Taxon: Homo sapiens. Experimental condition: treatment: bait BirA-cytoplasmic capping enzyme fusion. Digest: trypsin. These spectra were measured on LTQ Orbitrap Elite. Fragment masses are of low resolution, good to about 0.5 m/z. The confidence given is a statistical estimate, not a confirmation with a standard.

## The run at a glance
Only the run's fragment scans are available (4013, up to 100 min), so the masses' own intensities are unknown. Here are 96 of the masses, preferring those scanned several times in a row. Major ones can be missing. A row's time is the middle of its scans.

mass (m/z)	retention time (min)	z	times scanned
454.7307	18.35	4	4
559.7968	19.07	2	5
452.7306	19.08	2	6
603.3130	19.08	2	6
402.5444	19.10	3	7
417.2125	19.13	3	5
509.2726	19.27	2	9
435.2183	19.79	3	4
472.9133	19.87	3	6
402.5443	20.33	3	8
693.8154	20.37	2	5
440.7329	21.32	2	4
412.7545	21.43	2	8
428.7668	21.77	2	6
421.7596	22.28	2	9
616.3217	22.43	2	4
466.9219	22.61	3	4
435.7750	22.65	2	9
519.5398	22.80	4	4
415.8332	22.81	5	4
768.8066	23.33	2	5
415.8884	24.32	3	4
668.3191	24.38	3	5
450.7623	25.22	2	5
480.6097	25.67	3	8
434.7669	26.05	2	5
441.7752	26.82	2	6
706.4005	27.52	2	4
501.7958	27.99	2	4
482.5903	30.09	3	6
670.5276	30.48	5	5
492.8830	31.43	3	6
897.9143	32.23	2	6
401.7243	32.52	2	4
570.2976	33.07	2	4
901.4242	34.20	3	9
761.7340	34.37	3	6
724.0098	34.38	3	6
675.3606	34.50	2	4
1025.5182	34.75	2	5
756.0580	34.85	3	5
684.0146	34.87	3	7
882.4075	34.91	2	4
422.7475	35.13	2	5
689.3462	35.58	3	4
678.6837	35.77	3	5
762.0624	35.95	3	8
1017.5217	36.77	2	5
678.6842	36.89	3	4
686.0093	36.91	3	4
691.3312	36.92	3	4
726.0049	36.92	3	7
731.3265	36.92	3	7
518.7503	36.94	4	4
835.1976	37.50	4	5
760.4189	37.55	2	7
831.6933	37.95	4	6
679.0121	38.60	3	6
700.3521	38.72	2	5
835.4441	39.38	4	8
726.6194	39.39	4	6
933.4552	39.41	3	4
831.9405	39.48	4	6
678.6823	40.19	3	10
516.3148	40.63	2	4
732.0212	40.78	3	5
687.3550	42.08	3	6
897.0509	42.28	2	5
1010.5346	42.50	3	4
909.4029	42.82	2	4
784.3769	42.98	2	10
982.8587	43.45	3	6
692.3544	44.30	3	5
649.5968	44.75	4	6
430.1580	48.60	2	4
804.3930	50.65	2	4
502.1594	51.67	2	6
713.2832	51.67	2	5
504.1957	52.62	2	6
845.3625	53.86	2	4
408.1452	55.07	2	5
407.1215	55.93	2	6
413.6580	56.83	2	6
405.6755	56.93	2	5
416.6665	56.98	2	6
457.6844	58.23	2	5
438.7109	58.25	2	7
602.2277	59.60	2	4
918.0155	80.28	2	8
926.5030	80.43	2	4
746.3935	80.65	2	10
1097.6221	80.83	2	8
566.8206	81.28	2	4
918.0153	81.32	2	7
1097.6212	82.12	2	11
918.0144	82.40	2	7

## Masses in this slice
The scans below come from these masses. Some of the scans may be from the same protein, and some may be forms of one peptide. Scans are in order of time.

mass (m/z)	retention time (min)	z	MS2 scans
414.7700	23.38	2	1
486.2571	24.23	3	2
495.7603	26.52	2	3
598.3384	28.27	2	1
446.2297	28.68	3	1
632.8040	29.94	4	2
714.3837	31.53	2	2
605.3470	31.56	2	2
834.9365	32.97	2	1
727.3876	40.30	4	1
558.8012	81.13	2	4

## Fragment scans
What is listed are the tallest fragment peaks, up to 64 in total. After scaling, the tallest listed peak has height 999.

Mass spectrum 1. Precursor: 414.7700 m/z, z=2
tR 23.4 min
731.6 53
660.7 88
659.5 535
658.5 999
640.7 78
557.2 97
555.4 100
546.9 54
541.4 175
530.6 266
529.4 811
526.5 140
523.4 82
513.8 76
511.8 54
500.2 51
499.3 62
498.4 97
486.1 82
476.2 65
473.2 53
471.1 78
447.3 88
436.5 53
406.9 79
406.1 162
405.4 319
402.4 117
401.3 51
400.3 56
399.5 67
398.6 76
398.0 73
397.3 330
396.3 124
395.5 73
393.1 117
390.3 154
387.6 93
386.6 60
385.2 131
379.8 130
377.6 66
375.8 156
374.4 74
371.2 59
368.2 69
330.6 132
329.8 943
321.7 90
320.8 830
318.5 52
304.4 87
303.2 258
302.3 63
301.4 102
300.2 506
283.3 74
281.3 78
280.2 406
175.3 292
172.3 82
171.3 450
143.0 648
Ions assigned: 143.0 [a_2]; 171.3 [b_2]; 175.3 [y_1]; 300.2 [b_3]; 303.2 [y_2]; 329.8 [y_5(2+)]; 405.4 [prec-H2O(2+)]; 526.5 [b_5]; 529.4 [y_4]; 530.6 [y_4 13C]; 658.5 [y_5]; 659.5 [y_5 13C]
Best match: GIEIIKR (prob. 95%)
Protein: 60 kDa heat shock protein, mitochondrial (HSPD1, P10809)

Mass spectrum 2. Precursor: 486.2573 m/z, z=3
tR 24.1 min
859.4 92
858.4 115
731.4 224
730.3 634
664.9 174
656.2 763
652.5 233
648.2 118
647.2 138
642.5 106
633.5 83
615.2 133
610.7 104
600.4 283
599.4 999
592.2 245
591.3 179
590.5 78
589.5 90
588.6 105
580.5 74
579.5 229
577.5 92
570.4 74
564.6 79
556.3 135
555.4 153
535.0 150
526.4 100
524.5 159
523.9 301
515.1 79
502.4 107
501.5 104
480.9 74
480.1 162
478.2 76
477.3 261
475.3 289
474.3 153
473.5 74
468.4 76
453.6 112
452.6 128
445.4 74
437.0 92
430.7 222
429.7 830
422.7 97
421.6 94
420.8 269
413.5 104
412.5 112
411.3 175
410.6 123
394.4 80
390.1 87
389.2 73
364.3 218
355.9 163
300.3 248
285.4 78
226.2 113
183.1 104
Ions assigned: 300.3 [b_5(2+)]; 429.7 [y_7(2+)]; 502.4 [y_4]; 591.3 [b_10(2+) or y_10-H2O(2+)]; 599.4 [b_5]; 615.2 [y_5]; 656.2 [b_11(2+)]; 664.9 [y_11(2+)]; 858.4 [y_7]
Best match: KEVELNELEPEK (prob. 90%)
Protein: Amino acid transporter heavy chain SLC3A2 (SLC3A2, P08195)

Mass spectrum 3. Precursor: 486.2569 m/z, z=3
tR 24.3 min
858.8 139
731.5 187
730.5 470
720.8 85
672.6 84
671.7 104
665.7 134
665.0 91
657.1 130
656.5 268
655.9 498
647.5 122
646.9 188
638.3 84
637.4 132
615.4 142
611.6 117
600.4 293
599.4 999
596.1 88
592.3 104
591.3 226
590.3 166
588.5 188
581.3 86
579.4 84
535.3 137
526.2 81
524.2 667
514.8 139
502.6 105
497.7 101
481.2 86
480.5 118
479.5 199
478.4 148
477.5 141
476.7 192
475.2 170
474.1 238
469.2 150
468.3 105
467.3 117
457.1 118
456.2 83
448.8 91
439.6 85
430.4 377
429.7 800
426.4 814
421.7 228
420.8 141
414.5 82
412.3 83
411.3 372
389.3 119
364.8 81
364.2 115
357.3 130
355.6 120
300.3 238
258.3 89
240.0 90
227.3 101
The same precursor as scan 2 and at about the same time. The peaks in common include that scan's b_5, b_5(2+), b_11(2+), y_5, y_7(2+) and y_11(2+).
Ions assigned: 300.3 [b_5(2+)]; 357.3 [b_3 or b_6(2+)]; 429.7 [y_7(2+)]; 478.4 [b_8(2+)]; 591.3 [b_10(2+) or y_10-H2O(2+)]; 599.4 [b_5]; 615.4 [y_5]; 655.9 [b_11(2+)]; 665.0 [y_11(2+)]
Best match: KEVELNELEPEK (prob. 99%)
Protein: Amino acid transporter heavy chain SLC3A2 (SLC3A2, P08195)

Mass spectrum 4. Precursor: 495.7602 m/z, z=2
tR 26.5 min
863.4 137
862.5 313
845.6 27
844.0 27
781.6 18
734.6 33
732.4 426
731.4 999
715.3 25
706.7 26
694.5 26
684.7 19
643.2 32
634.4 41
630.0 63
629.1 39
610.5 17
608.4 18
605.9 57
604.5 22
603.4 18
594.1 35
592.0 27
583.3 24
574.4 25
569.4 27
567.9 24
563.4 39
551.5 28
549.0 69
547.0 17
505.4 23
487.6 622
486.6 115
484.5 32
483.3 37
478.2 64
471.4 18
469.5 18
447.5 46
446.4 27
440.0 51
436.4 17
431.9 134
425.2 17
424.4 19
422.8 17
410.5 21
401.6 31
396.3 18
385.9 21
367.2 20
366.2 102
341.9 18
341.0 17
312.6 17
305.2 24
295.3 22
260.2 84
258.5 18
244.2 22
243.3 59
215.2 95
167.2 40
Ions assigned: 260.2 [b_2 or y_2]; 366.2 [y_6(2+) or b_6(2+)]; 431.9 [y_7(2+)]; 486.6 [prec-H2O(2+)]; 505.4 [y_4]; 634.4 [y_5]; 731.4 [y_6]; 732.4 [y_6 13C]; 862.5 [y_7]; 863.4 [y_7 13C]
Best match: KMPEMNIK (prob. 95%)
Protein: Neuroblast differentiation-associated protein AHNAK (AHNAK, Q09666)

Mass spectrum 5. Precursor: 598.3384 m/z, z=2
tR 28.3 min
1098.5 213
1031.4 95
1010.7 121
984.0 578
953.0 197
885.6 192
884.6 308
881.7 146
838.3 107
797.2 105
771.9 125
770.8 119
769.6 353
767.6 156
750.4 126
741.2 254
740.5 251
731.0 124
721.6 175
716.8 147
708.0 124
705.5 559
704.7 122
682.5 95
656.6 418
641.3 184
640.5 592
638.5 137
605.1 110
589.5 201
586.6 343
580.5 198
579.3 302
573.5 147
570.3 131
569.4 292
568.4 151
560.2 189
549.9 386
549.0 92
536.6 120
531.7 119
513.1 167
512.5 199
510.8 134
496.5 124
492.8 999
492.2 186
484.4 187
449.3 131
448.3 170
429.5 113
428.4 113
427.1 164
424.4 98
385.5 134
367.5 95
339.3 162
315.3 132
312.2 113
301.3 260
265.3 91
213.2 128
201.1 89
Ions assigned: 213.2 [b_2]; 301.3 [y_3]; 312.2 [b_3]; 385.5 [y_7(2+)]; 427.1 [b_4]; 492.8 [y_9(2+)]; 549.9 [y_10(2+)]; 589.5 [prec-H2O(2+)]; 656.6 [y_6]; 750.4 [b_7-NH3]; 767.6 [b_7]; 769.6 [y_7]; 770.8 [y_7 13C]; 884.6 [y_8]; 885.6 [y_8 13C]; 984.0 [y_9]
Best match: PDVDLNLKGPK (prob. 99%)
Protein: Neuroblast differentiation-associated protein AHNAK (AHNAK, Q09666)

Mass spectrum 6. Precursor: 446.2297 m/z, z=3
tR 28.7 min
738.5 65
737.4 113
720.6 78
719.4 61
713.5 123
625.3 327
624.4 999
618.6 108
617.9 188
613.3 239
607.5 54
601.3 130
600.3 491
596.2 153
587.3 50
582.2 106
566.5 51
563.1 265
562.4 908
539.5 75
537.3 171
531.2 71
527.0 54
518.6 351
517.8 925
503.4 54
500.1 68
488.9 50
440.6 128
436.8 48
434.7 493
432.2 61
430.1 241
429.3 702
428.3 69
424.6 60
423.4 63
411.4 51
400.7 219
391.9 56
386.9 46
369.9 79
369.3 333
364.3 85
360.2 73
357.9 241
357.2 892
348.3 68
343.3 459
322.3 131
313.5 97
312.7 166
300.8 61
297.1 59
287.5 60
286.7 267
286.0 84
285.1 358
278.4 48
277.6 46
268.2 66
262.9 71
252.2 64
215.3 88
Ions assigned: 285.1 [b_2]; 300.8 [b_5(2+)]; 312.7 [y_5(2+)]; 357.2 [b_6(2+)]; 369.3 [y_6(2+)]; 400.7 [b_7(2+)]; 434.7 [y_7(2+)]; 440.6 [prec-H2O(3+)]; 537.3 [y_4]; 596.2 [b_10(2+)]; 600.3 [b_5]; 601.3 [b_5 13C]; 624.4 [y_5]; 625.3 [y_5 13C]; 713.5 [b_6]; 737.4 [y_6]; 738.5 [y_6 13C]
Best match: FHPSMLSNYLK (prob. 99%)
Protein: mRNA-capping enzyme (RNGTT, O60942)

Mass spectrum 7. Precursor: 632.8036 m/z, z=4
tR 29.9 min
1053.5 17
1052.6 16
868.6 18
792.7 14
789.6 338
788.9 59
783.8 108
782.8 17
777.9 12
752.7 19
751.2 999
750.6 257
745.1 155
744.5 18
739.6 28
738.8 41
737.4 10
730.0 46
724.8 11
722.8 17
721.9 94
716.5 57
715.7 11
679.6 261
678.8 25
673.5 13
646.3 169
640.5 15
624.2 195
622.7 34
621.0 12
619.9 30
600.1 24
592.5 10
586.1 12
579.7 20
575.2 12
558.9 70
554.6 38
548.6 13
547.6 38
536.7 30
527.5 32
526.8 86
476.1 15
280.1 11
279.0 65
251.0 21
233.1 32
Ions assigned: 251.0 [a_2]; 279.0 [b_2]; 526.8 [y_9(2+)]; 622.7 [y_15(3+)]; 624.2 [y_5]; 646.3 [b_6-H2O or y_16(3+)]; 721.9 [y_18(3+)]; 730.0 [b_12-H2O(2+)]; 738.8 [b_12(2+)]; 745.1 [y_19-H2O(3+) or y_19-NH3(3+)]
Best match: YDSQVAEENRFHPSMLSNYLK (prob. 99%)
Protein: mRNA-capping enzyme (RNGTT, O60942)

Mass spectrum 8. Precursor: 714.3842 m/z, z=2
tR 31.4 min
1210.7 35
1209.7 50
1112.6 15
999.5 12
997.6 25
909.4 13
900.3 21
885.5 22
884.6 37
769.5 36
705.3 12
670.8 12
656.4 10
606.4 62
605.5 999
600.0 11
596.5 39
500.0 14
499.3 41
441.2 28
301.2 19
Ions assigned: 301.2 [y_3]; 499.3 [y_9(2+)]; 596.5 [y_11-H2O(2+)]; 605.5 [y_11(2+)]; 656.4 [y_6]; 769.5 [y_7]; 884.6 [y_8]; 885.5 [y_8 13C]; 997.6 [y_9]; 999.5 [b_9]; 1112.6 [y_10]; 1209.7 [y_11]; 1210.7 [y_11 13C]
Best match: SMPDIDLNLKGPK (prob. 50%) or SMPDLDLNLKGPK (prob. 50%)
The sequence fits with Ile and with Leu.
Protein: Neuroblast differentiation-associated protein AHNAK (AHNAK, Q09666)

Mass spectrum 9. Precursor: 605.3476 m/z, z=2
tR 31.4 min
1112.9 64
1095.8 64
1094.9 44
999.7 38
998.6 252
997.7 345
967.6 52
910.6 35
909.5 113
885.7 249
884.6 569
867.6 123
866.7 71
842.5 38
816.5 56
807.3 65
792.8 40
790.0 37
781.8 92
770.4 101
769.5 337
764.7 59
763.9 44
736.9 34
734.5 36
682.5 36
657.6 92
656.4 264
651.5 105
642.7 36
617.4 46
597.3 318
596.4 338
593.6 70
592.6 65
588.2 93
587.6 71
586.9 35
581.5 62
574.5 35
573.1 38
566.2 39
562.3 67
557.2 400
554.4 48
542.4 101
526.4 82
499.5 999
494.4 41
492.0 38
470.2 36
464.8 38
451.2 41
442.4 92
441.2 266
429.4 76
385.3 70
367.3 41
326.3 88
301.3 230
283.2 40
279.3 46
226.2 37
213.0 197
Ions assigned: 213.0 [b_2]; 226.2 [y_2-H2O]; 283.2 [y_3-H2O]; 301.3 [y_3]; 326.3 [b_3]; 385.3 [y_7(2+)]; 429.4 [y_4]; 441.2 [b_4]; 442.4 [b_4 13C]; 499.5 [y_9(2+)]; 542.4 [y_5]; 554.4 [b_5]; 557.2 [y_10(2+)]; 596.4 [prec-H2O(2+)]; 656.4 [y_6]; 657.6 [y_6 13C]; 769.5 [y_7]; 770.4 [y_7 13C]; 867.6 [y_8-NH3]; 884.6 [y_8]; 885.7 [y_8 13C]; 909.5 [b_8]; 910.6 [b_8 13C]; 997.7 [y_9]; 998.6 [y_9 13C]
Best match: PDIDLNLKGPK (prob. 50%) or PDLDLNLKGPK (prob. 50%)
The sequence fits with Ile and with Leu.
Protein: Neuroblast differentiation-associated protein AHNAK (AHNAK, Q09666)

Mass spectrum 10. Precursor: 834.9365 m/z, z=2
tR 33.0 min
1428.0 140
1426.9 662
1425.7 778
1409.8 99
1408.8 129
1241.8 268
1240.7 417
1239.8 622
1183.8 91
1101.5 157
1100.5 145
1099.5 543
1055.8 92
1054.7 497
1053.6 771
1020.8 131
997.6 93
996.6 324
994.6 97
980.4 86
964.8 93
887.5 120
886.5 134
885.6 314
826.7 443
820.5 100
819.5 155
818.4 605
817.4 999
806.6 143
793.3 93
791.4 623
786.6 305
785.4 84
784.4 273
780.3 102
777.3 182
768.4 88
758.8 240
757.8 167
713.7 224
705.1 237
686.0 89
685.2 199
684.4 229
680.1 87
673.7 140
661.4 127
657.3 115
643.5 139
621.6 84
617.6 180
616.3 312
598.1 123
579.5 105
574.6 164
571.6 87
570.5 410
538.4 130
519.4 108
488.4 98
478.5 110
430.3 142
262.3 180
Ions assigned: 430.3 [b_4]; 570.5 [y_5]; 571.6 [y_5 13C]; 616.3 [b_6]; 684.4 [y_13(2+)]; 757.8 [y_14(2+)]; 784.4 [y_7]; 785.4 [y_7 13C]; 786.6 [y_15(2+)]; 885.6 [b_9]; 886.5 [b_9 13C]; 996.6 [y_9]; 997.6 [y_9 13C]; 1053.6 [y_10]; 1054.7 [y_10 13C]; 1099.5 [b_11]; 1100.5 [b_11 13C]; 1239.8 [y_12]; 1240.7 [y_12 13C]; 1408.8 [b_14-NH3]; 1409.8 [b_14-NH3 13C]; 1425.7 [b_14]; 1426.9 [b_14 13C]
Best match: PGFKGEGPDVDVNLPK (prob. 99%)
Protein: Neuroblast differentiation-associated protein AHNAK (AHNAK, Q09666)

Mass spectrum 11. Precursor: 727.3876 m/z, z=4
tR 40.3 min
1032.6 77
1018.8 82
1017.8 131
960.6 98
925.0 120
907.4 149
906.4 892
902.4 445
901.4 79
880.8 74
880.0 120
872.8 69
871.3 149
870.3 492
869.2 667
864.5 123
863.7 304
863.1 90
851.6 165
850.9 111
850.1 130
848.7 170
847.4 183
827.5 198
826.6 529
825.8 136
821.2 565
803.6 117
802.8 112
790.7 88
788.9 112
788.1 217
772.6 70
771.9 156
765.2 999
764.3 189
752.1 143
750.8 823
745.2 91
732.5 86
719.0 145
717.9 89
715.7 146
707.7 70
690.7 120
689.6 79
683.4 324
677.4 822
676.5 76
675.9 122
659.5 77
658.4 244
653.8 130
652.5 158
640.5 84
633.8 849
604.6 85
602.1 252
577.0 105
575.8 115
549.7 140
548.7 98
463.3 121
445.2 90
Ions assigned: 633.8 [b_13(2+)]; 658.4 [b_7]; 659.5 [b_7 13C]; 690.7 [b_14(2+)]; 750.8 [y_20(3+)]; 771.9 [b_15(2+)]; 821.2 [y_14(2+)]; 850.1 [b_17(2+)]; 906.4 [y_16(2+)]
Best match: MGGEGLLPQNVGLLYVGGYERPFAQIK (prob. 90%)
Protein: mRNA-capping enzyme (RNGTT, O60942)

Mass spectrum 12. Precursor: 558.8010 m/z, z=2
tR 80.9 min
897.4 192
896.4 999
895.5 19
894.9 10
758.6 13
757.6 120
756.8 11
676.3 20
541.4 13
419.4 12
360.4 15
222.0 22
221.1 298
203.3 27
Ions assigned: 203.3 [b_2-H2O]; 221.1 [b_2]; 896.4 [y_7]; 897.4 [y_7 13C]
Best match: YGDHTLRVR (prob. 40%)
Protein: Interleukin-10 receptor subunit beta (IL10RB, Q08334), if the peptide is right

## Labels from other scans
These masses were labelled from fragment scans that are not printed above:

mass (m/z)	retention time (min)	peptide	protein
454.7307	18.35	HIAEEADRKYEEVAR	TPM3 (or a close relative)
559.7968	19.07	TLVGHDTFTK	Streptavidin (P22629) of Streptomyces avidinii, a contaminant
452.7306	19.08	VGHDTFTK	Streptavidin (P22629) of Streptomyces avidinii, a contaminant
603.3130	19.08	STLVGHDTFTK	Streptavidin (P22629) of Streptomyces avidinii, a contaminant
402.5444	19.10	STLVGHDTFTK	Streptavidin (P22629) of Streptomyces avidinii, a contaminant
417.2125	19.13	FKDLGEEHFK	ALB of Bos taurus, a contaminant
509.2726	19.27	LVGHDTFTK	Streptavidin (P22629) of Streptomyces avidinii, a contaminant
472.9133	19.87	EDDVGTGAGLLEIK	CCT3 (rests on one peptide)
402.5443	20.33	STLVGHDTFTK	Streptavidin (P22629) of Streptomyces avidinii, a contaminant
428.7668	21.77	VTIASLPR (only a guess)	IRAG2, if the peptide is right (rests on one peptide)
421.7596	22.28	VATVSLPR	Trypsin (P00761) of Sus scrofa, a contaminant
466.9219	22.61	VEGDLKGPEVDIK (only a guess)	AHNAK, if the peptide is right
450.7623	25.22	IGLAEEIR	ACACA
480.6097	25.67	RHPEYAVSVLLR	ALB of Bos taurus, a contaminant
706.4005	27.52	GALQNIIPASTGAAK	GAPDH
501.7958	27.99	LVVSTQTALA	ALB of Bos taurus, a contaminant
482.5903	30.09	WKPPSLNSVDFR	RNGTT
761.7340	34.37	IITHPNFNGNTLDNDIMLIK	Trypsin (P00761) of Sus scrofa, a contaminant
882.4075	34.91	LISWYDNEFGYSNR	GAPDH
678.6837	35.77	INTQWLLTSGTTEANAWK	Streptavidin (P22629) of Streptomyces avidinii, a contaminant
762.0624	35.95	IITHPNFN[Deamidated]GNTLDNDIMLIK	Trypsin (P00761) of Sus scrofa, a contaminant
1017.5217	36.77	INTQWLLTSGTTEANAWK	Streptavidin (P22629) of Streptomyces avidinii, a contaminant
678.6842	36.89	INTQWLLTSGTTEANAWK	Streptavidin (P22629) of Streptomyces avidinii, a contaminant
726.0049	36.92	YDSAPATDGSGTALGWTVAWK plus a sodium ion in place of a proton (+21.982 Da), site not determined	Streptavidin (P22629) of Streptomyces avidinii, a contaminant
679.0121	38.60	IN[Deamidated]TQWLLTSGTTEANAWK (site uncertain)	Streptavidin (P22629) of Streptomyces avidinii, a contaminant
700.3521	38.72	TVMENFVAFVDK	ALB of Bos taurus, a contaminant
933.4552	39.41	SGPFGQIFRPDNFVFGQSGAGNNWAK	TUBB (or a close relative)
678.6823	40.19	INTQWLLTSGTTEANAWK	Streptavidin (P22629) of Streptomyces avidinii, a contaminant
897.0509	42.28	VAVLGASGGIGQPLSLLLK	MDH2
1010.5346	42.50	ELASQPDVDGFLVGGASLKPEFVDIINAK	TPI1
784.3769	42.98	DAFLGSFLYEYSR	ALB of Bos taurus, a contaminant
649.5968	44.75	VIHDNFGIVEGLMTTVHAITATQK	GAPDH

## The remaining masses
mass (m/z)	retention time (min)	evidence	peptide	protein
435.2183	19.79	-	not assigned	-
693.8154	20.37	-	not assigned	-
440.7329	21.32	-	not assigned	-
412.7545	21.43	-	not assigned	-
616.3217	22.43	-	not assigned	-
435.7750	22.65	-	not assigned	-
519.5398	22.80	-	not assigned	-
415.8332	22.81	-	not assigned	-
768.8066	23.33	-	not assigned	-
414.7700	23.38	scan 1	GIEIIKR	HSPD1
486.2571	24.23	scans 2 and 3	KEVELNELEPEK	SLC3A2
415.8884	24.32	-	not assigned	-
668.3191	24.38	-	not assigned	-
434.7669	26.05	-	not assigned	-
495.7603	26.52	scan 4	KMPEMNIK	AHNAK
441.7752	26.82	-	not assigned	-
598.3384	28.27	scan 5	PDVDLNLKGPK	AHNAK
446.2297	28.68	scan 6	FHPSMLSNYLK	RNGTT
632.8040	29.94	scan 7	YDSQVAEENRFHPSMLSNYLK	RNGTT
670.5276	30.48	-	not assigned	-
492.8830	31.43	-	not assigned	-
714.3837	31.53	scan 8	SMPDIDLNLKGPK (I or L uncertain)	AHNAK
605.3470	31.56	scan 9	PDIDLNLKGPK (I or L uncertain)	AHNAK
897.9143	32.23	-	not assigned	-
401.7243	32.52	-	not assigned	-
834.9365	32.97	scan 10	PGFKGEGPDVDVNLPK	AHNAK
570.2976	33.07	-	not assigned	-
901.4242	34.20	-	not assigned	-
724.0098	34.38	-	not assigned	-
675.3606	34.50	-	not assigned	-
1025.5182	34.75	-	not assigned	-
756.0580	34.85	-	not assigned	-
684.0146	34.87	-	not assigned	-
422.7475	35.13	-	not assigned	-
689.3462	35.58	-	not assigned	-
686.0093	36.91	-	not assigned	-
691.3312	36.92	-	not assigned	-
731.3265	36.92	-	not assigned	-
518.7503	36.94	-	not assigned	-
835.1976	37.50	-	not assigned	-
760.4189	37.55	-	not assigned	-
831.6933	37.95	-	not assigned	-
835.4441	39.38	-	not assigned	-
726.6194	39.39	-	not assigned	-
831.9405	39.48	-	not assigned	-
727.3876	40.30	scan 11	MGGEGLLPQNVGLLYVGGYERPFAQIK	RNGTT
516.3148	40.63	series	probably a PEG-type polymer or detergent, in a series with steps of C2H4O	-
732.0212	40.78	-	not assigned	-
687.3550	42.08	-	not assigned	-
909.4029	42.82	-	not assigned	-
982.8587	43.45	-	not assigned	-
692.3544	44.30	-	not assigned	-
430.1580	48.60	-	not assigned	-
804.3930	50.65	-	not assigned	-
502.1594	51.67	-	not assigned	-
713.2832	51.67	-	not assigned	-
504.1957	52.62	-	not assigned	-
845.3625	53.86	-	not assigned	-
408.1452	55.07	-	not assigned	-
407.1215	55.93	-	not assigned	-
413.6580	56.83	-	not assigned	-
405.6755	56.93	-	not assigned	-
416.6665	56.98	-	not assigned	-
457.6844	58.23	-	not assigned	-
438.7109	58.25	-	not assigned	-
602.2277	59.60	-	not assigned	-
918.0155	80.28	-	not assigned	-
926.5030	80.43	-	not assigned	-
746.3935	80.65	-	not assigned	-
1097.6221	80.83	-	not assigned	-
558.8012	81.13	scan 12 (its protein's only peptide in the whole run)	YGDHTLRVR (only a guess)	IL10RB, if the peptide is right (rests on one peptide)
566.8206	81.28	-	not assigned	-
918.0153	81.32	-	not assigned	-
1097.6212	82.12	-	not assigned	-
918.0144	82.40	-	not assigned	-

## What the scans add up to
- Scans 4, 5, 8, 9 and 10: 5 peptides of Neuroblast differentiation-associated protein AHNAK (AHNAK, Q09666). These scans cover residues 807-814, 1326-1336, 2708-2720 and 2777-2792 of its 5890 residues.
- Scans 6, 7 and 11: 3 peptides of mRNA-capping enzyme (RNGTT, O60942). These scans cover residues 35-55 and 476-502 of its 597 residues.